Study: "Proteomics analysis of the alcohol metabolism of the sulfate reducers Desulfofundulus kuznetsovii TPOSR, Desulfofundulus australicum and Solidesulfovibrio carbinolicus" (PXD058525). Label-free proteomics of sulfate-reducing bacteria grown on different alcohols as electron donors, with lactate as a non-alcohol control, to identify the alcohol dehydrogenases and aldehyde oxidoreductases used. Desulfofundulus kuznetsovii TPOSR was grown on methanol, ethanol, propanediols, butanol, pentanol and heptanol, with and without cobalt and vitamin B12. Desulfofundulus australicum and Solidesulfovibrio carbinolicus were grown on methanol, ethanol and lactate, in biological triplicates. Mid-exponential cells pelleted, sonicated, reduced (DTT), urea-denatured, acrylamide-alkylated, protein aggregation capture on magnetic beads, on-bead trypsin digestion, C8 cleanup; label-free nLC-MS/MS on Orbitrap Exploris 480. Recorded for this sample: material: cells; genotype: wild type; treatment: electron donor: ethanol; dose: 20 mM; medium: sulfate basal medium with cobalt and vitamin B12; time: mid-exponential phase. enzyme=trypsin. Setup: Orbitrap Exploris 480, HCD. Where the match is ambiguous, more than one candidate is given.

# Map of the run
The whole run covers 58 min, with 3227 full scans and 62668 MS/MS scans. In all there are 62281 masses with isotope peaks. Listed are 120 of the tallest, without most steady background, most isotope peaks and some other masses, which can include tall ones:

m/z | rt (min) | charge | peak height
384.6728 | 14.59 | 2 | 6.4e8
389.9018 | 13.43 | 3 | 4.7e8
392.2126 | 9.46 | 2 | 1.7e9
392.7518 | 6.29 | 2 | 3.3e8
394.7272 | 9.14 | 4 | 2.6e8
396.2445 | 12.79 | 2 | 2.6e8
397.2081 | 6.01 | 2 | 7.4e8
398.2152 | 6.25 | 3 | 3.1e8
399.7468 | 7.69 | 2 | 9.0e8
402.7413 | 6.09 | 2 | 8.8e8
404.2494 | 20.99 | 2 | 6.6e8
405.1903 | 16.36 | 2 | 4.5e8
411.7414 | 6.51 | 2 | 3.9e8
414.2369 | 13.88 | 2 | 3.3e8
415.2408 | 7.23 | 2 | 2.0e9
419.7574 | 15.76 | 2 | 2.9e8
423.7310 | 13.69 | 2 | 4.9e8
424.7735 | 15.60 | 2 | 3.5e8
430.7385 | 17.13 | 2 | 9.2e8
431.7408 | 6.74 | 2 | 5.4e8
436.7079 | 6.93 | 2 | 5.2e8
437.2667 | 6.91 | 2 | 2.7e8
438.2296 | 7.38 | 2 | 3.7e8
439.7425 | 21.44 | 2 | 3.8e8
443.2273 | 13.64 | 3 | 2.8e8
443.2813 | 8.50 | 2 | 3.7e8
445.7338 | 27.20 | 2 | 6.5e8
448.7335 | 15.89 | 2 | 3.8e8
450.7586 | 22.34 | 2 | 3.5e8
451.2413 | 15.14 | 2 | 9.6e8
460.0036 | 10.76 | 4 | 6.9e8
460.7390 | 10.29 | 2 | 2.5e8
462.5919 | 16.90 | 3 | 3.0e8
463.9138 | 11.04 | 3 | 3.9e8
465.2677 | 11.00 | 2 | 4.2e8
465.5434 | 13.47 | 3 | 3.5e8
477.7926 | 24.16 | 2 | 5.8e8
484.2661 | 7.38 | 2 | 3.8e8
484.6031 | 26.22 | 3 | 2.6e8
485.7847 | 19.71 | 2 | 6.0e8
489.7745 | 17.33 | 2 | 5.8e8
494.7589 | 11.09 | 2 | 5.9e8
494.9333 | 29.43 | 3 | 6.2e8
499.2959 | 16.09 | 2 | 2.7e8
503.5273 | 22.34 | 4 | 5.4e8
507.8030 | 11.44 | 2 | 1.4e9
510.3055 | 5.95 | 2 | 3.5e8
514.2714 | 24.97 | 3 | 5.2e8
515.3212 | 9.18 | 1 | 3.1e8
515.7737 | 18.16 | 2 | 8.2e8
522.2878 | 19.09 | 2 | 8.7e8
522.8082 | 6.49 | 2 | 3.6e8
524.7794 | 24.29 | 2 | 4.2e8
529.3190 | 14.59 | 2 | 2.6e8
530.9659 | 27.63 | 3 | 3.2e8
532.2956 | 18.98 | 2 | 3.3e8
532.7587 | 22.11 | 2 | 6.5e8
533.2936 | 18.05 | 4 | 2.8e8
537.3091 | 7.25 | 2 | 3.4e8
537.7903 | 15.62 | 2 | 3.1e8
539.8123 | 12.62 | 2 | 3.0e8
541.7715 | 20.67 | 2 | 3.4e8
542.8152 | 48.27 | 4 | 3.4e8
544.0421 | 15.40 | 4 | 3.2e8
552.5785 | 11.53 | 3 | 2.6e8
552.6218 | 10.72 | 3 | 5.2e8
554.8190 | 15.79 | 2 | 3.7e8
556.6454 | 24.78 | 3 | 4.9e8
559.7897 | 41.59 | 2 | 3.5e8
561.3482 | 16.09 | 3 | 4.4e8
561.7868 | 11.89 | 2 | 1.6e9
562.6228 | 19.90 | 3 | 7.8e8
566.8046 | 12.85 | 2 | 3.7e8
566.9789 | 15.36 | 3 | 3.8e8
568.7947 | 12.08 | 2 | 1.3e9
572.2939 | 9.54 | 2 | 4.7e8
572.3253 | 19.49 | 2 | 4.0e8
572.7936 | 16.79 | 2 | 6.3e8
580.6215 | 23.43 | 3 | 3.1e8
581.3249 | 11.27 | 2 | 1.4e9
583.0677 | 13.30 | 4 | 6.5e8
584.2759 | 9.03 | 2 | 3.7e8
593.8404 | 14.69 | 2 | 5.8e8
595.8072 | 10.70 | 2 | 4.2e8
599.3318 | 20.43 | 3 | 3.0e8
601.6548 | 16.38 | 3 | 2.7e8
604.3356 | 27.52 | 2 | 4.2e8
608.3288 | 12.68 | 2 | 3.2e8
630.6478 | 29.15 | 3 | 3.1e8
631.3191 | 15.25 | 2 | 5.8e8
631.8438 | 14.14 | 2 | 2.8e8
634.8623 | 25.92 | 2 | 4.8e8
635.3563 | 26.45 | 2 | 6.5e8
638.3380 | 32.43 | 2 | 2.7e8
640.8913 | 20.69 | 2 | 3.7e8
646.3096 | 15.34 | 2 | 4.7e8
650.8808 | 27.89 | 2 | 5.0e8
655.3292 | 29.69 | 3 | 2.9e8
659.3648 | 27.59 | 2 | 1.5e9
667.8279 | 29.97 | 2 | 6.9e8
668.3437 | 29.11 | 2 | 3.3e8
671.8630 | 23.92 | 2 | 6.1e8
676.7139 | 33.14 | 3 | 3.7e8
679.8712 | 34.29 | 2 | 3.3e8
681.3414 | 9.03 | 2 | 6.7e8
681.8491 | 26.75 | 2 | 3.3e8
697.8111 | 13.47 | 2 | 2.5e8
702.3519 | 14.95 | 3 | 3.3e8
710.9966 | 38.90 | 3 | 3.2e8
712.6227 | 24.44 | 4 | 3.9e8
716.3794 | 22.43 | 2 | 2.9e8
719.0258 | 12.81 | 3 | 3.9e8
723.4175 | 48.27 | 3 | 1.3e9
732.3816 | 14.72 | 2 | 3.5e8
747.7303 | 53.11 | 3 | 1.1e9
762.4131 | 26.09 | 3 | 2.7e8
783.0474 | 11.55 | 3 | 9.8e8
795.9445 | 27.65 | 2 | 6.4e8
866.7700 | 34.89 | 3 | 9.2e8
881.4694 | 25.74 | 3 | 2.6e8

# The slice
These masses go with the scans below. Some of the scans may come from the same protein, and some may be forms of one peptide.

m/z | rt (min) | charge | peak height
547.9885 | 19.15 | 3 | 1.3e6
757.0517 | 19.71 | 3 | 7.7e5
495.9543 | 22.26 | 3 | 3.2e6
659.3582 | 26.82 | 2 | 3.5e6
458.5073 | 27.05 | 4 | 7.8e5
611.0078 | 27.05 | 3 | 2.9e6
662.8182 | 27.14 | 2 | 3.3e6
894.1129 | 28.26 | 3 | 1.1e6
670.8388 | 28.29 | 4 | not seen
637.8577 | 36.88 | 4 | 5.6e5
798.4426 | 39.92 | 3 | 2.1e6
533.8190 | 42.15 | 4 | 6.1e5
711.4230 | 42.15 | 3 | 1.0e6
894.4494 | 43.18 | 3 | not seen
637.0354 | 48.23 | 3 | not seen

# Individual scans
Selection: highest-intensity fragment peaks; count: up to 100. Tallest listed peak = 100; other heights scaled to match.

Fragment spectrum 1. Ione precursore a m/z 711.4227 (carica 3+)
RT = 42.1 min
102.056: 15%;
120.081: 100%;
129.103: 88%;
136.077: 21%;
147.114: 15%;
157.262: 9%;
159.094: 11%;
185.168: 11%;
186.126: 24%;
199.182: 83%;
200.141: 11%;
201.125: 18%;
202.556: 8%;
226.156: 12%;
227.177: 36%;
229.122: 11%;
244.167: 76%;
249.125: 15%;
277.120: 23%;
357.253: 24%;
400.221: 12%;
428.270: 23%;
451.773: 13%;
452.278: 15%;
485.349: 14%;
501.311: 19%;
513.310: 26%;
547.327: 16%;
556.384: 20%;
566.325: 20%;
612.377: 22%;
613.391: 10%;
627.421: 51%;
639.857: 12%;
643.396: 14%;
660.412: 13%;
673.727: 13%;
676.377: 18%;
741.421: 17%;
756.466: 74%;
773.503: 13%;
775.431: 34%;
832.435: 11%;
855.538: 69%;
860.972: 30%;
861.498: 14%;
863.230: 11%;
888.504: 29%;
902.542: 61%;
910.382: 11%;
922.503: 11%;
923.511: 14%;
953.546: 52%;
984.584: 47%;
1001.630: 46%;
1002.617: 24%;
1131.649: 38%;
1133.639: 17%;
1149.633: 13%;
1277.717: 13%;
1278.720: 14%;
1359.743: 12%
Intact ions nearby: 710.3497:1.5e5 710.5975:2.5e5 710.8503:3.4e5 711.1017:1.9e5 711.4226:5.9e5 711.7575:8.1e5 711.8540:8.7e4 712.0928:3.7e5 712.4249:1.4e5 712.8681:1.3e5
Ion assignments: y1 147.114; y2 244.167; y3 357.253; y4 485.349; y5 556.384; y6 627.421; y7 756.466; y8 855.538; y8^2+ 428.270; y9 984.584; y10 1131.649; y10^2+ 566.325; y12 1359.743; y15^2+ 860.972; y17^2+ 953.546; y18^3+ 673.727; b2 227.177; b6 660.412; b7 773.503; b8 902.542; b8^2+ 451.773; b9^2+ 501.311; b11 1277.717; b16^2+ 888.504; y1-H2O 129.103; y2-H2O 226.156; b6-NH3 643.396; a2 199.182; int(GK) 186.126; int(AK) 200.141; int(EV-CO) 201.125; int(EV) 229.122; int(TF) 249.125; int(FE) 277.120; int(EAAK) 400.221; imm E 102.056; imm F 120.081; b8^2+ 13C 452.278; b11 13C 1278.720
Putative peptide: IIGKTFIEVFEVEAAKLPK
Confidence in the match: 99%
Could also be: nothing close
From: GMP synthase [glutamine-hydrolyzing] (guaA, A0A4P6HKK7, Solidesulfovibrio carbinolicus)

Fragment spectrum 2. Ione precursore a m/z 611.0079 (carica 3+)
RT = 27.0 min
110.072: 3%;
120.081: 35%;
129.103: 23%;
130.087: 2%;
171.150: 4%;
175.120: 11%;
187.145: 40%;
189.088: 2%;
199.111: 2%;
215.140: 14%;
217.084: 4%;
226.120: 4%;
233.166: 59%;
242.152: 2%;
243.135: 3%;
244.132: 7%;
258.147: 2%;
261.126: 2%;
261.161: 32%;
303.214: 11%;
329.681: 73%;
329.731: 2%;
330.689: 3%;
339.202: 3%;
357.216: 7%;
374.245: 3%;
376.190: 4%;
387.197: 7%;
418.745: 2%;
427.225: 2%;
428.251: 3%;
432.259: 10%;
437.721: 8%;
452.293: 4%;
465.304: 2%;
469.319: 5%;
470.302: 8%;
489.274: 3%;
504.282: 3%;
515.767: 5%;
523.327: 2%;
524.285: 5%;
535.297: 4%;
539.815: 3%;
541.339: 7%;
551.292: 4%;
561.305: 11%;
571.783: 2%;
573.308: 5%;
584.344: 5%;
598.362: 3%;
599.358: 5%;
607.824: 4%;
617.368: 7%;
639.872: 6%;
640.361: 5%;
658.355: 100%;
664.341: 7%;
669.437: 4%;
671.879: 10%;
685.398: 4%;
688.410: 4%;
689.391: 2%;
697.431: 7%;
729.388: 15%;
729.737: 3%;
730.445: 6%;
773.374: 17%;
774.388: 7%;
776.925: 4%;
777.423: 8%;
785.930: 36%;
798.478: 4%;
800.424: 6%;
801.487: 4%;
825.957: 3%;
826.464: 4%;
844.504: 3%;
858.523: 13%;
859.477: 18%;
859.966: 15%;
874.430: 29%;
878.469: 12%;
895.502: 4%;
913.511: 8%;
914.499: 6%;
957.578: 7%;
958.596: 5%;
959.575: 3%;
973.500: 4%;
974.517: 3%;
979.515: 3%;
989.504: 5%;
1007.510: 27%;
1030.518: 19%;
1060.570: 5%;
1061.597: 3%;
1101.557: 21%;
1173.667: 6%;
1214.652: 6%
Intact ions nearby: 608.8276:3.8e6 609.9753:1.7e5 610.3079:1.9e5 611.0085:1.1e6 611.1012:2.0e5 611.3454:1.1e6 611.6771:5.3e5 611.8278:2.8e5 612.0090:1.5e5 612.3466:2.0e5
Ion assignments: y1 175.120; y2 303.214; y3 432.259; y4 561.305; y5 658.355; y5^2+ 329.681; y6 773.374; y6^2+ 387.197; y7 874.430; y7^2+ 437.721; y8 973.500; y9 1030.518; y9^2+ 515.767; y10 1101.557; y10^2+ 551.292; y11 1214.652; y11^2+ 607.824; y12^2+ 671.879; y13^2+ 729.388; y14^2+ 785.930; y14^3+ 524.285; y15^2+ 859.477; y15^3+ 573.308; b2 261.161; b3 374.245; b4 489.274; b5 617.368; b6 730.445; b7 801.487; b8 858.523; b9 957.578; b11 1173.667; y14-H2O^2+ 776.925; y14-NH3^2+ 777.423; b5-H2O 599.358; b6-NH3^2+ 357.216; a2 233.166; int(TD-CO) 189.088; int(TD) 217.084; int(LAG) 242.152; int(DK) 244.132; int(EK) 258.147; int(FLD) 376.190; int(DKLA) 428.251; int(LDKL) 470.302; int(FLDK) 504.282; imm F 120.081
Putative peptide: LFLDKLAGVTDPEEKR
Confidence in the match: 99%
Could also be: nothing close
From: GMP synthase [glutamine-hydrolyzing] (guaA, A0A4P6HKK7, Solidesulfovibrio carbinolicus)
Probable co-eluting peptide: TIETIESMGLK, charge 2, m/z 611.33; its peaks: b2 215.140; y5 535.297; y6 664.341; b7 774.388; y8 878.469; y9 1007.510

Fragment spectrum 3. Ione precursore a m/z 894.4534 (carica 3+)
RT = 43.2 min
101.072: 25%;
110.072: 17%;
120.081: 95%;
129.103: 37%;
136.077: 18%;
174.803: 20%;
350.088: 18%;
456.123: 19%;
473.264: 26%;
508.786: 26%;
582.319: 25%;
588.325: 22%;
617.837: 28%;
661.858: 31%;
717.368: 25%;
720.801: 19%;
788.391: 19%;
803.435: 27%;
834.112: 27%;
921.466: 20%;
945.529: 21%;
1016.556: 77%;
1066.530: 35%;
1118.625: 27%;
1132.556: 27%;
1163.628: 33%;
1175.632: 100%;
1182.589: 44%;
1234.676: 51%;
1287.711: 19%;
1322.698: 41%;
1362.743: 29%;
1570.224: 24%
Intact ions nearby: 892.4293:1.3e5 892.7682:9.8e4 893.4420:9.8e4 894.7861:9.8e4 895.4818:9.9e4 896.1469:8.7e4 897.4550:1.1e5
Ion assignments: y9 945.529; y9^2+ 473.264; y10 1016.556; y10^2+ 508.786; y18^2+ 921.466; b22^2+ 1182.589; imm H 110.072; imm F 120.081
Putative peptide: DGHIVWMSHGDKVMAAPEGFVVAAR with an M+1 precursor
Confidence in the match: 35%
Could also be: none of these (confidence 65%)
From: GMP synthase [glutamine-hydrolyzing] (guaA, A0A4P6HKK7, Solidesulfovibrio carbinolicus), if the peptide is right

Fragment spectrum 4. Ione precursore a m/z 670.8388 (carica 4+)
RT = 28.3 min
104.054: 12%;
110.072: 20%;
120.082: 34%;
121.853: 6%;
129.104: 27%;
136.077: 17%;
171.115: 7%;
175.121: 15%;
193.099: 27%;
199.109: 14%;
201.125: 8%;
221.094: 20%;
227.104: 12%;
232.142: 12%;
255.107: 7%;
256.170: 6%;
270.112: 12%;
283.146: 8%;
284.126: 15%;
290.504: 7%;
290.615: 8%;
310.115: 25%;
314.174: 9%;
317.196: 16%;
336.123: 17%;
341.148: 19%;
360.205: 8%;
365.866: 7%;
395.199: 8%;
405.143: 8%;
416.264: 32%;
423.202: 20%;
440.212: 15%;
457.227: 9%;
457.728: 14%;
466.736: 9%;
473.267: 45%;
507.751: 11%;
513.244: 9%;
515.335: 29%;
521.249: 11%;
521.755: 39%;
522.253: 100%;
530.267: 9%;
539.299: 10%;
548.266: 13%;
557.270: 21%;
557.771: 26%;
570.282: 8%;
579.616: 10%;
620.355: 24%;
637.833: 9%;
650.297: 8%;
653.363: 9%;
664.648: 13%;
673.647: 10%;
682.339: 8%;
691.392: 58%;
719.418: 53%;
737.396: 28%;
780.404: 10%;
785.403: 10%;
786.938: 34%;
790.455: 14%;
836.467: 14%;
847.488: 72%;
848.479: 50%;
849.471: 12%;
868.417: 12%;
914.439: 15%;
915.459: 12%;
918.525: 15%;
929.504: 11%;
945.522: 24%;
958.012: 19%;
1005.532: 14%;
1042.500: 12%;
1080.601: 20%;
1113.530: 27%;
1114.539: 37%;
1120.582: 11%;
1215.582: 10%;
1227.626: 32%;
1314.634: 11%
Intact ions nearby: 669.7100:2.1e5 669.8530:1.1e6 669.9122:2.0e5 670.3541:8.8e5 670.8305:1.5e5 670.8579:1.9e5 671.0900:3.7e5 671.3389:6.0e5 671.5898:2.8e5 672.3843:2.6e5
Ion assignments: y1 175.121; y3 317.196; y4 416.264; y5 515.335; y7 719.418; y8 848.479; y9 945.522; y9^2+ 473.267; b3 310.115; b4 423.202; b16^2+ 868.417; b19^3+ 673.647; y21-H2O^2+ 1120.582; int(PEG) 284.126; int(PEGFV) 530.267; imm M 104.054; imm H 110.072; imm F 120.082
Putative peptide: DGHIVWMSHGDKVMAAPEGFVVAAR
Confidence in the match: 90%
Could also be: nothing close
From: GMP synthase [glutamine-hydrolyzing] (guaA, A0A4P6HKK7, Solidesulfovibrio carbinolicus)

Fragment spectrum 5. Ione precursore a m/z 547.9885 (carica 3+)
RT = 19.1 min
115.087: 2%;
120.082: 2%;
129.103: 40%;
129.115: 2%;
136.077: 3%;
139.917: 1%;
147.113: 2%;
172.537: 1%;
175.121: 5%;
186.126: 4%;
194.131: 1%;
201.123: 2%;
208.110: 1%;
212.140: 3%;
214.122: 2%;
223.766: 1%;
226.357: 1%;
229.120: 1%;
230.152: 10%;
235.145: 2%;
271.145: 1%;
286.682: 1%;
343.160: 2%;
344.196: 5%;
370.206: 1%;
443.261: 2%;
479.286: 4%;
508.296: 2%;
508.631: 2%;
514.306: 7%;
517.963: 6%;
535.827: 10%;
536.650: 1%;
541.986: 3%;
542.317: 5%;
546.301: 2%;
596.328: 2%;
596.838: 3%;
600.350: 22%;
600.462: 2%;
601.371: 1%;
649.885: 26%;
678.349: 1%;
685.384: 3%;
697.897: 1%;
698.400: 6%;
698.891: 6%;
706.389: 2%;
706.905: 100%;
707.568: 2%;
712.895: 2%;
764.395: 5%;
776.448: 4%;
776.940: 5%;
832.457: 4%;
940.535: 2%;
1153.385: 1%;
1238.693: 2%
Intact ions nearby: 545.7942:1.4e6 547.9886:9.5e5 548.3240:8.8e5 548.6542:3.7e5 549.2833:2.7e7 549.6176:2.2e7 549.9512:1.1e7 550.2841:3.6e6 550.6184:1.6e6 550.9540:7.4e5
Ion assignments: y1 175.121; y9^2+ 479.286; y10^2+ 535.827; y11^2+ 600.350; y12^2+ 649.885; y13^2+ 706.905; y14^3+ 514.306; b2 230.152; b3 344.196; b4 443.261; b6 685.384; y13-H2O^2+ 697.897; y13-NH3^2+ 698.400; b2-H2O 212.140; b7-NH3^2+ 370.206; parent-H2O^3+ 541.986; parent-NH3^3+ 542.317; int(NV-CO) 186.126; int(VE-CO) 201.123; int(NV) 214.122; int(VE) 229.120; imm R 129.115
Putative peptide: TKNVEIAALANVSRR
Confidence in the match: 99%
Could also be: nothing close
From: GMP synthase [glutamine-hydrolyzing] (guaA, A0A4P6HKK7, Solidesulfovibrio carbinolicus)

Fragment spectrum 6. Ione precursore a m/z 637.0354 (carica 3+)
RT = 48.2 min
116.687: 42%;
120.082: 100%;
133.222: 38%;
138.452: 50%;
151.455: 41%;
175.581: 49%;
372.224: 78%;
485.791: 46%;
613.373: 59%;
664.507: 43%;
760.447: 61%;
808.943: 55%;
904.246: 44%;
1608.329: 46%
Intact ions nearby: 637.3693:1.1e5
Ion assignments: y3 372.224; y6 613.373; y7 760.447; y9^2+ 485.791; imm F 120.082
Putative peptide: ADLQLLADVPLFAGLPQK
Confidence in the match: 60%
Could also be: none of these (confidence 40%)
From: GMP synthase [glutamine-hydrolyzing] (guaA, A0A4P6HKK7, Solidesulfovibrio carbinolicus), if the peptide is right

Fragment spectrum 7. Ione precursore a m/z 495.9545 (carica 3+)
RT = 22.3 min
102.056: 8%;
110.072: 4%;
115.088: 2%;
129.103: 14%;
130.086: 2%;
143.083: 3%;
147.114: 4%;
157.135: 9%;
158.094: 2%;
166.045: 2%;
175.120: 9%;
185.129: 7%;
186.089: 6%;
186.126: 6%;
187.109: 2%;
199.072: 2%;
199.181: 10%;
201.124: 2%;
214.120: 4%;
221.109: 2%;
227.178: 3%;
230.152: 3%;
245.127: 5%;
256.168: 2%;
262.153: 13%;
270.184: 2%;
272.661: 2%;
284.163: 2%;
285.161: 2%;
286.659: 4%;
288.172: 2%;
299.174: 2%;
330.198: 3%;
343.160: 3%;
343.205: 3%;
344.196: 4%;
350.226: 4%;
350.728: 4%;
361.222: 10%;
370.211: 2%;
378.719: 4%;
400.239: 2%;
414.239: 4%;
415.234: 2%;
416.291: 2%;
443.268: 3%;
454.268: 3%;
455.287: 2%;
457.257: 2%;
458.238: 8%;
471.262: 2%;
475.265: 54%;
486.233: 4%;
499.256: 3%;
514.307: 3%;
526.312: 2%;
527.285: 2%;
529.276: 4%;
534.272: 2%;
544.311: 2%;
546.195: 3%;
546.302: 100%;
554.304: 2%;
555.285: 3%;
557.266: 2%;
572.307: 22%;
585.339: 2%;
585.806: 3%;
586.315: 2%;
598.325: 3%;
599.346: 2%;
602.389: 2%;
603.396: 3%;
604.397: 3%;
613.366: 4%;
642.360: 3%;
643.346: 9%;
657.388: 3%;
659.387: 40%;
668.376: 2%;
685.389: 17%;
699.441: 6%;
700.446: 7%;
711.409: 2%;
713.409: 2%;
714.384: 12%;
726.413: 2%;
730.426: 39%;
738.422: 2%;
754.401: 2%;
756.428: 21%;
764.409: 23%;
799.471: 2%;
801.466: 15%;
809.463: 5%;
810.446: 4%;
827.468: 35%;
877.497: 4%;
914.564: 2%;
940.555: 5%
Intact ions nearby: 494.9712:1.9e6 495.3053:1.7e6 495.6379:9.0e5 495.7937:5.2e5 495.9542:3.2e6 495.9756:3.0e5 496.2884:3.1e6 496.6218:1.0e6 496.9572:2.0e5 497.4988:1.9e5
Against scan 5, the neutral mass is about 156.10 Da lighter. Shared peaks include scan 5's b2, b3, b4, b6 and y1.
Ion assignments: y1 175.120; y2 262.153; y3 361.222; y4 475.265; y5 546.302; y6 659.387; y6^2+ 330.198; y7 730.426; y8 801.466; b2 230.152; b3 344.196; b4 443.268; b5 572.307; b5^2+ 286.659; b6 685.389; b7 756.428; b7^2+ 378.719; b8 827.468; b8^2+ 414.239; b9 940.555; y1-NH3 158.094; y2-NH3 245.127; y3-H2O 343.205; y4-H2O 457.257; y4-NH3 458.238; y5-NH3 529.276; y6-NH3 642.360; y7-NH3 713.409; b5-H2O 554.304; b5-NH3 555.285; b6-NH3 668.376; b7-H2O 738.422; b7-NH3^2+ 370.211; b8-H2O 809.463; b8-NH3 810.446; a5 544.311; a8 799.471; int(AA-CO) 115.088; int(AA) 143.083; int(IA-CO) 157.135; int(IA) 185.129; int(AN) 186.089; int(NV-CO) 186.126; int(VS) 187.109; int(NV) 214.120; int(IAA) 256.168; int(LAN) 299.174; int(KNVE) 471.262; imm E 102.056
Putative peptide: TKNVEIAALANVSR
Confidence in the match: 98%
Could also be: nothing close
From: GMP synthase [glutamine-hydrolyzing] (guaA, A0A4P6HKK7, Solidesulfovibrio carbinolicus)

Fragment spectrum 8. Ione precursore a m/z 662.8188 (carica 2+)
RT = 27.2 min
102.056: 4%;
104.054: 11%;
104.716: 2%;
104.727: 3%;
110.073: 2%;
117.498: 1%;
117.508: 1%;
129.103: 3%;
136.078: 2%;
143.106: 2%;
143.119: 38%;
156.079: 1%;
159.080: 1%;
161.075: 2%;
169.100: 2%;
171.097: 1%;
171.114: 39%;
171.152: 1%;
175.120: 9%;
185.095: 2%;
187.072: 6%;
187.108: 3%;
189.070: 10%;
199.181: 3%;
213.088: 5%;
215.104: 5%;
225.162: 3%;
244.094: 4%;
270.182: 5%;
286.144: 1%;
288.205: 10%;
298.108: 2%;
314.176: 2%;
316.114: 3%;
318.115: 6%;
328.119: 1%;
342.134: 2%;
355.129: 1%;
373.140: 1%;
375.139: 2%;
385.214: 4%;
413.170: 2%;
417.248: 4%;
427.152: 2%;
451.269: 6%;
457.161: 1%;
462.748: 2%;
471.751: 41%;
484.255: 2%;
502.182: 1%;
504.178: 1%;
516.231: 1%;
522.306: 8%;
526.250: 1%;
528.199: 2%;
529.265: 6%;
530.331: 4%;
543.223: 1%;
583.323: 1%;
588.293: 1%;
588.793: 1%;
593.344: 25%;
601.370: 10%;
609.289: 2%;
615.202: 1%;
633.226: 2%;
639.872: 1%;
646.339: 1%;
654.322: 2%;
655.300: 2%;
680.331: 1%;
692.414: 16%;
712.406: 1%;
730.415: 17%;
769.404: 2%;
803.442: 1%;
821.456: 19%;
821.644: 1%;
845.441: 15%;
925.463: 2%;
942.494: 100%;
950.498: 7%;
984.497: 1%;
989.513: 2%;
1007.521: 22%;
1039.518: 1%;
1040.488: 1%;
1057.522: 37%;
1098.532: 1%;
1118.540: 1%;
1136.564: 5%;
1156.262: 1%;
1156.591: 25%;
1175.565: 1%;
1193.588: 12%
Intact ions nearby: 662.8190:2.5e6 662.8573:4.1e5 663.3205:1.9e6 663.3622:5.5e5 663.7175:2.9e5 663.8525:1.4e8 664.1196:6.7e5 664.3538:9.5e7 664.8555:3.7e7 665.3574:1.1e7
Ion assignments: y1 175.120; y2 288.205; y3 451.269; y4 522.306; y5 593.344; y6 692.414; y7 821.456; y8 950.498; y9 1007.521; y10 1136.564; y11 1193.588; b2 189.070; b3 318.115; b4 375.139; b5 504.178; b6 633.226; y7-H2O 803.442; y9-H2O 989.513; y11-H2O^2+ 588.293; a2 161.075; int(GEG) 244.094; int(EGE-H2O) 298.108; int(EGE) 316.114; int(GEGE) 373.140; imm E 102.056; imm M 104.054; imm Y 136.078; y11-H2O^2+ 13C 588.793
Putative peptide: MGEGEEVAAYLR
Confidence in the match: 99%
Could also be: nothing close
From: GMP synthase [glutamine-hydrolyzing] (guaA, A0A4P6HKK7, Solidesulfovibrio carbinolicus)

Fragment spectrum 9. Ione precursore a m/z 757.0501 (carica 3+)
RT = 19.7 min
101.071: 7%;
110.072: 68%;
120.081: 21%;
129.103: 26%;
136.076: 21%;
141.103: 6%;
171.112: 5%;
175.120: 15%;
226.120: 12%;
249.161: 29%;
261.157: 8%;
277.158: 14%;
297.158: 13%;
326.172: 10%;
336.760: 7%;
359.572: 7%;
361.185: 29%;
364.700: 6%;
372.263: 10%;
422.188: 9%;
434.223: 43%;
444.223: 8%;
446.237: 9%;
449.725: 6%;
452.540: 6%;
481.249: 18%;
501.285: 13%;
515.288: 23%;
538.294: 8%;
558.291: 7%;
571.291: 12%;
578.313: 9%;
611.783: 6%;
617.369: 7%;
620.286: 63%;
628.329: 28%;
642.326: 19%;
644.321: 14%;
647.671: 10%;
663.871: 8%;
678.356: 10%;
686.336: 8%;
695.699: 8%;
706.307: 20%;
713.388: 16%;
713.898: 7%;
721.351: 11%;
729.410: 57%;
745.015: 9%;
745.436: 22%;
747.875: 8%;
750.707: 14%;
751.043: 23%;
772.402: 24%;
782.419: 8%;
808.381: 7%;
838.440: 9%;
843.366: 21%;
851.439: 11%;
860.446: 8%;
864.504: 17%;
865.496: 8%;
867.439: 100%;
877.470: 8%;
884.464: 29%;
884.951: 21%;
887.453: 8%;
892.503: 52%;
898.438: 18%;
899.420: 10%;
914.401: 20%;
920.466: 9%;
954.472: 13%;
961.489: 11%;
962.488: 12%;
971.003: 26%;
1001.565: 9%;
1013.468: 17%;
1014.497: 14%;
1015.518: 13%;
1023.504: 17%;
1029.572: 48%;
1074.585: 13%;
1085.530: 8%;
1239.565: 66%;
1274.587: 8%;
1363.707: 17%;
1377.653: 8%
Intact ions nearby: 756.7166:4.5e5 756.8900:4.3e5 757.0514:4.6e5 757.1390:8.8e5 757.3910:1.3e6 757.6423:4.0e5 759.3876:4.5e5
Ion assignments: y1 175.120; y3 361.185; y6 706.307; y7 843.366; y7^2+ 422.188; y8 914.401; y9 1013.468; y11 1239.565; y11^2+ 620.286; b5 617.369; b6 745.436; b7 892.503; b8 1029.572; b8^2+ 515.288; b10^2+ 628.329; b12^2+ 713.388; b16^2+ 954.472; a8 1001.565; parent-H2O^3+ 750.707; parent-NH3^3+ 751.043; int(PEV) 326.172; imm Q 101.071; imm H 110.072; imm F 120.081; imm Y 136.076
Putative peptide: RIYALQFHPEVAHTEDGER with an M+1 precursor
Confidence in the match: 99%
Could also be: nothing close
From: GMP synthase [glutamine-hydrolyzing] (guaA, A0A4P6HKK7, Solidesulfovibrio carbinolicus)

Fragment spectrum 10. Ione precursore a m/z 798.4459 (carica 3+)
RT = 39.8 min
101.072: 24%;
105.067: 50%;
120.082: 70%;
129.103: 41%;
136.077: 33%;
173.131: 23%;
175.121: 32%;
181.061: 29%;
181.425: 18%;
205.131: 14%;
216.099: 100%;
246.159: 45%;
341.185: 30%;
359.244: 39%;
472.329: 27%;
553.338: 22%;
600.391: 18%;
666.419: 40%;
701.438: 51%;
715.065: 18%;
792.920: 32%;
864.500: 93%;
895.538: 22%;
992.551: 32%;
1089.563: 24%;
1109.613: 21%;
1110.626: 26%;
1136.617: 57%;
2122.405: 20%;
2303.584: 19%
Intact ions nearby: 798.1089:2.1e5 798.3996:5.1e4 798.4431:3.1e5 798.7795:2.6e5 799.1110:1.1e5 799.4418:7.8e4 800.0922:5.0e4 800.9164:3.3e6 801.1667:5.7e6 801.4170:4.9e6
Ion assignments: y1 175.121; y2 246.159; y3 359.244; y4 472.329; y5 600.391; y6 701.438; y7 864.500; y8 992.551; y10 1136.617; b2 216.099; b10 1109.613; int(PDK) 341.185; int(PDKVL) 553.338; imm Q 101.072; imm F 120.082; imm Y 136.077; b10 13C 1110.626
Putative peptide: SQPDKVLILDFGSQYTQLIAR with an M+1 precursor
Confidence in the match: 90%
Could also be: nothing close
From: GMP synthase [glutamine-hydrolyzing] (guaA, A0A4P6HKK7, Solidesulfovibrio carbinolicus)

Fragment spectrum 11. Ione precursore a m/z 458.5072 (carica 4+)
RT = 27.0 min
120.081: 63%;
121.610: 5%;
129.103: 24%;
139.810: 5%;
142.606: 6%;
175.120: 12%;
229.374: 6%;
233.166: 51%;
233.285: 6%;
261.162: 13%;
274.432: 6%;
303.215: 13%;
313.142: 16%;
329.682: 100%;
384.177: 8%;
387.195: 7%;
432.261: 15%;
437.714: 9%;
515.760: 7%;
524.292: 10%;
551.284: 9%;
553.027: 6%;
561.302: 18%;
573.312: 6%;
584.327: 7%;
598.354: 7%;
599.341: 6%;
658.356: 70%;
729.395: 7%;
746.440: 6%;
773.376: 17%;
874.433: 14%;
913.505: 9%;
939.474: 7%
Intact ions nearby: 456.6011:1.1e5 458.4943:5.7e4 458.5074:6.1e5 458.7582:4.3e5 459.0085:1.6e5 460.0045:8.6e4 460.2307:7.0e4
Same neutral mass as scan 2, at another charge and at about the same time. Shared peaks include that scan's y6^2+, y7, y7^2+, y9^2+, y10^2+, y13^2+, y14^3+ and y15^3+.
Ion assignments: y1 175.120; y2 303.215; y3 432.261; y4 561.302; y5 658.356; y5^2+ 329.682; y6 773.376; y6^2+ 387.195; y7 874.433; y7^2+ 437.714; y9^2+ 515.760; y10^2+ 551.284; y13^2+ 729.395; y14^3+ 524.292; y15^3+ 573.312; b2 261.162; a2 233.166; imm F 120.081
Putative peptide: LFLDKLAGVTDPEEKR
Confidence in the match: 99%
Could also be: nothing close
From: GMP synthase [glutamine-hydrolyzing] (guaA, A0A4P6HKK7, Solidesulfovibrio carbinolicus)

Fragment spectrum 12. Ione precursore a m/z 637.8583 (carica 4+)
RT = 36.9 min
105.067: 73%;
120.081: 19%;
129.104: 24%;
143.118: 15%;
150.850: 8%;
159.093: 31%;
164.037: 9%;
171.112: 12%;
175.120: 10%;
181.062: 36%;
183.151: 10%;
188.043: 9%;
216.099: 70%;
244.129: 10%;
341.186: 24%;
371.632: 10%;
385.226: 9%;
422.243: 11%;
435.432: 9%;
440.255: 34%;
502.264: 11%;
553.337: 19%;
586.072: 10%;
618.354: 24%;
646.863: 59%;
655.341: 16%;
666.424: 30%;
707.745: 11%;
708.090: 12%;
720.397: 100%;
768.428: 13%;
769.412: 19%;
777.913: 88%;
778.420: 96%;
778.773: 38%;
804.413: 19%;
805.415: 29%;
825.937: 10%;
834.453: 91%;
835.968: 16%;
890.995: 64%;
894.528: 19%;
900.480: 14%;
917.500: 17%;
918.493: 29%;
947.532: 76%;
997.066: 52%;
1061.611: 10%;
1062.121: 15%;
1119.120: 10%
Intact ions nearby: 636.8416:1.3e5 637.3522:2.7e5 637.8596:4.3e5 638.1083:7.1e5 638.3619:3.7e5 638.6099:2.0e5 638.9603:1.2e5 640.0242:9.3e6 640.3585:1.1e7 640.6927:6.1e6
Ion assignments: y1 175.120; y10^2+ 618.354; y11^2+ 646.863; y12^2+ 720.397; y13^2+ 777.913; y14^2+ 834.453; y15^2+ 890.995; y16^2+ 947.532; y17^2+ 997.066; y18^3+ 707.745; b2 216.099; b6 655.341; b7 768.428; y3-NH3 385.226; y14-NH3^2+ 825.937; int(DK) 244.129; int(PDK) 341.186; int(PDKV) 440.255; int(PDKVL) 553.337; int(PDKVLI) 666.424; imm F 120.081; y13^2+ 13C 778.420
Putative peptide: SQPDKVLILDFGSQYTQLIARR
Confidence in the match: 99%
Could also be: nothing close
From: GMP synthase [glutamine-hydrolyzing] (guaA, A0A4P6HKK7, Solidesulfovibrio carbinolicus)

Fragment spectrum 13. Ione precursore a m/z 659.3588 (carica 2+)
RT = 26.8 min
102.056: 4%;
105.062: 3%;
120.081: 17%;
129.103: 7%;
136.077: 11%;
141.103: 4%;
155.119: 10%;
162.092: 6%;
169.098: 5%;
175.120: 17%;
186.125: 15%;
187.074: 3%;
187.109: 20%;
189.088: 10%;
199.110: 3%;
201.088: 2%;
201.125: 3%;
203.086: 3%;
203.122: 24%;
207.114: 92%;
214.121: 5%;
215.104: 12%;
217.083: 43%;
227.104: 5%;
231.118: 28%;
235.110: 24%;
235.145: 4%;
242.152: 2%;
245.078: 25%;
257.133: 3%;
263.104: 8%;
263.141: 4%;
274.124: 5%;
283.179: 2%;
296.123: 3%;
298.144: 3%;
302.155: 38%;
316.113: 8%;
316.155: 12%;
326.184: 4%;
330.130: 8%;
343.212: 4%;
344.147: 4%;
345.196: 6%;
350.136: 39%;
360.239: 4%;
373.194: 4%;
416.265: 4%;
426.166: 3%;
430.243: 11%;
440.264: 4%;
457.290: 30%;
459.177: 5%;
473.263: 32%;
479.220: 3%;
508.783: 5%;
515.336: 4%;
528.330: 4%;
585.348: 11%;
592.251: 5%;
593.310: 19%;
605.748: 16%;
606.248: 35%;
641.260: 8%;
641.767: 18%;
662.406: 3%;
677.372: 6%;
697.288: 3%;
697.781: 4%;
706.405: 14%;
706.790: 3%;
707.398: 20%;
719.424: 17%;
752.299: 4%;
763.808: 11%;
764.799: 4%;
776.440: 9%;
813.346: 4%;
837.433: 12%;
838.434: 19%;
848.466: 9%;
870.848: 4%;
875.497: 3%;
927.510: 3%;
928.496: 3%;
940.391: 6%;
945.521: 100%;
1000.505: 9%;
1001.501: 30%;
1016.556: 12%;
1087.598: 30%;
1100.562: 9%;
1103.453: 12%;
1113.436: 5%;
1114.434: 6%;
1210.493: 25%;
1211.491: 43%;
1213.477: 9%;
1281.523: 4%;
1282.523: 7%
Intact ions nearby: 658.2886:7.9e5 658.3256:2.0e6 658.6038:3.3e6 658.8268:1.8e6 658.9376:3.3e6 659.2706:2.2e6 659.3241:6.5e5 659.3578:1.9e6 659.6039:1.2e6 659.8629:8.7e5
Against scan 4, the neutral mass is about 1362.62 Da lighter. Recurring here: that scan's y1, y4, y5, y7, y8, y9 and y9^2+.
Ion assignments: y1 175.120; y4 416.265; y5 515.336; y6 662.406; y7 719.424; y8 848.466; y9 945.521; y9^2+ 473.263; y10 1016.556; y10^2+ 508.783; y11 1087.598; b2 231.118; b3 302.155; b4 373.194; y9-H2O 927.510; y9-NH3 928.496; a2 203.122; a4 345.196; int(VAA) 242.152; int(MAA) 274.124; int(APE) 298.144; imm E 102.056; imm F 120.081
Putative peptide: VMAAPEGFVVAAR
Confidence in the match: 99%
Could also be: nothing close
From: GMP synthase [glutamine-hydrolyzing] (guaA, A0A4P6HKK7, Solidesulfovibrio carbinolicus)
Probable co-eluting peptide: SEVYMLYSPAR, charge 2, m/z 658.32; its peaks: b2 217.083; y3 343.212; y4 430.243; b4 479.220; y5 593.310; y7 837.433

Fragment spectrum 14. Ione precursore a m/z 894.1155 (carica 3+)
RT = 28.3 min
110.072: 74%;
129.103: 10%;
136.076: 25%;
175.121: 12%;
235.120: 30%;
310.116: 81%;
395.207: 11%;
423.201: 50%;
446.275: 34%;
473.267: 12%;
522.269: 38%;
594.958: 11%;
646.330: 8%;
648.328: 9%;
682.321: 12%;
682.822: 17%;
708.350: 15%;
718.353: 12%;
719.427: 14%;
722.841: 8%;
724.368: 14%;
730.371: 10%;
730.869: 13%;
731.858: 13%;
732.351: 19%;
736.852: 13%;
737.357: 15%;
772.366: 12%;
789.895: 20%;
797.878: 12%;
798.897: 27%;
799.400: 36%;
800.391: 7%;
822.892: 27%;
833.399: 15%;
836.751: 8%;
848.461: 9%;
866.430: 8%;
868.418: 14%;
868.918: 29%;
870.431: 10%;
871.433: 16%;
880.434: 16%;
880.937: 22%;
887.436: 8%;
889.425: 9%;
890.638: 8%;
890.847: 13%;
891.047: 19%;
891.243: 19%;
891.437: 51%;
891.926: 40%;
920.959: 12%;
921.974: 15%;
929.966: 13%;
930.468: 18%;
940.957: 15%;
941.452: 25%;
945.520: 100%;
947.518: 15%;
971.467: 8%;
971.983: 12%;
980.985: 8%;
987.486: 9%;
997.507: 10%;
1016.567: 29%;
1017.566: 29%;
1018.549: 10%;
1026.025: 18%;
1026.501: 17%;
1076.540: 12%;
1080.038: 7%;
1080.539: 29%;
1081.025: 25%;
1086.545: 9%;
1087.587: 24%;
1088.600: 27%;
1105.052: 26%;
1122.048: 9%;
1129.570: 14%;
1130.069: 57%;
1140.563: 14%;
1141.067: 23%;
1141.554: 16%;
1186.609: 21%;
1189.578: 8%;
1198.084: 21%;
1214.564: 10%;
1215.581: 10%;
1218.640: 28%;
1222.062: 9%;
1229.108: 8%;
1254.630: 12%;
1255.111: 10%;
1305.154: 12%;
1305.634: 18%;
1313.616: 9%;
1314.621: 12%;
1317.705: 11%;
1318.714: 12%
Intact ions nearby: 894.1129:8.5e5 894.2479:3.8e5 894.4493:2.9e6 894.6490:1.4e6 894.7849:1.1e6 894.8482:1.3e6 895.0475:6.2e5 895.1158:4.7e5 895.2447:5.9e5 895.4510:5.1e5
The same neutral mass as scan 4, at another charge and at about the same time. The peaks in common include scan 4's b3, b4, b16^2+, y1, y7, y8, y9 and y9^2+.
Ion assignments: y1 175.121; y7 719.427; y8 848.461; y9 945.520; y9^2+ 473.267; y10 1016.567; y11 1087.587; y12 1218.640; y13 1317.705; y20^2+ 1080.038; y21^2+ 1129.570; y23^2+ 1254.630; b3 310.116; b4 423.201; b5 522.269; b6 708.350; b12^2+ 682.321; b13^2+ 731.858; b16^2+ 868.418; b13-H2O^2+ 722.841; a4 395.207; imm H 110.072; b12^2+ 13C 682.822; b16^2+ 13C 868.918; y10 13C 1017.566; y11 13C 1088.600; y13 13C 1318.714
Putative peptide: DGHIVWMSHGDKVMAAPEGFVVAAR
Confidence in the match: 99%
Could also be: nothing close
From: GMP synthase [glutamine-hydrolyzing] (guaA, A0A4P6HKK7, Solidesulfovibrio carbinolicus)

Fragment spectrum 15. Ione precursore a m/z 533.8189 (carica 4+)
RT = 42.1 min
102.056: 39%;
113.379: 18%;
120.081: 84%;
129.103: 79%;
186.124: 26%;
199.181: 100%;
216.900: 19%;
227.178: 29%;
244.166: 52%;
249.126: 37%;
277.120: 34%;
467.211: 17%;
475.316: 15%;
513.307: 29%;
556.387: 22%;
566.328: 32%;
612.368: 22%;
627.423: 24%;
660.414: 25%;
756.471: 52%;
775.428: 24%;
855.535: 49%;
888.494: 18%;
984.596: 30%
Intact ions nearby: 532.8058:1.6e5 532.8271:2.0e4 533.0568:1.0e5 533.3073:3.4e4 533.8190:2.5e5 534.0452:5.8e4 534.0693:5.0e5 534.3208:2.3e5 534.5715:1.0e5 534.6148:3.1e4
The same neutral mass as scan 1, at another charge and at about the same time. Shared peaks include that scan's b6, b16^2+, y2, y5, y6, y7, y8 and y10^2+.
Ion assignments: y2 244.166; y5 556.387; y6 627.423; y7 756.471; y8 855.535; y10^2+ 566.328; b2 227.178; b6 660.414; b16^2+ 888.494; y1-H2O 129.103; b9-NH3 984.596; a2 199.181; int(GK) 186.124; int(TF) 249.126; int(FE) 277.120; imm E 102.056; imm F 120.081
Putative peptide: IIGKTFIEVFEVEAAKLPK
Confidence in the match: 99%
Could also be: nothing close
From: GMP synthase [glutamine-hydrolyzing] (guaA, A0A4P6HKK7, Solidesulfovibrio carbinolicus)

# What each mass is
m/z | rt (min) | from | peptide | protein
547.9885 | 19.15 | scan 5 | TKNVEIAALANVSRR | guaA
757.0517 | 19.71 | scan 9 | RIYALQFHPEVAHTEDGER with an M+1 precursor | guaA
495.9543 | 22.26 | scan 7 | TKNVEIAALANVSR | guaA
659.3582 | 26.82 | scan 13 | VMAAPEGFVVAAR | guaA
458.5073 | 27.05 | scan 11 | LFLDKLAGVTDPEEKR | guaA
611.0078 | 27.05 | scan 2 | LFLDKLAGVTDPEEKR | guaA
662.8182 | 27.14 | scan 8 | MGEGEEVAAYLR | guaA
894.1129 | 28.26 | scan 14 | DGHIVWMSHGDKVMAAPEGFVVAAR | guaA
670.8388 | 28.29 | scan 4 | DGHIVWMSHGDKVMAAPEGFVVAAR | guaA
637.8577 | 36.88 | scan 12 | SQPDKVLILDFGSQYTQLIARR | guaA
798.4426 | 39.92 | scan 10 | SQPDKVLILDFGSQYTQLIAR with an M+1 precursor | guaA
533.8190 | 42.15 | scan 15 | IIGKTFIEVFEVEAAKLPK | guaA
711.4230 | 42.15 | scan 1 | IIGKTFIEVFEVEAAKLPK | guaA
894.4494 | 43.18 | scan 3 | DGHIVWMSHGDKVMAAPEGFVVAAR with an M+1 precursor (only a guess) | guaA, if the peptide is right
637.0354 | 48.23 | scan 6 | ADLQLLADVPLFAGLPQK (uncertain) | guaA, if the peptide is right

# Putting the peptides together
- Scans 1, 2, 4, 5, 7, 8, 9, 10, 11, 12, 13, 14 and 15: 10 peptides of GMP synthase [glutamine-hydrolyzing] (guaA, A0A4P6HKK7, Solidesulfovibrio carbinolicus). These scans cover residues 2-23, 127-184, 259-270, 285-300 and 302-320 of its 516 residues. Scans 3 and 6 may belong here too.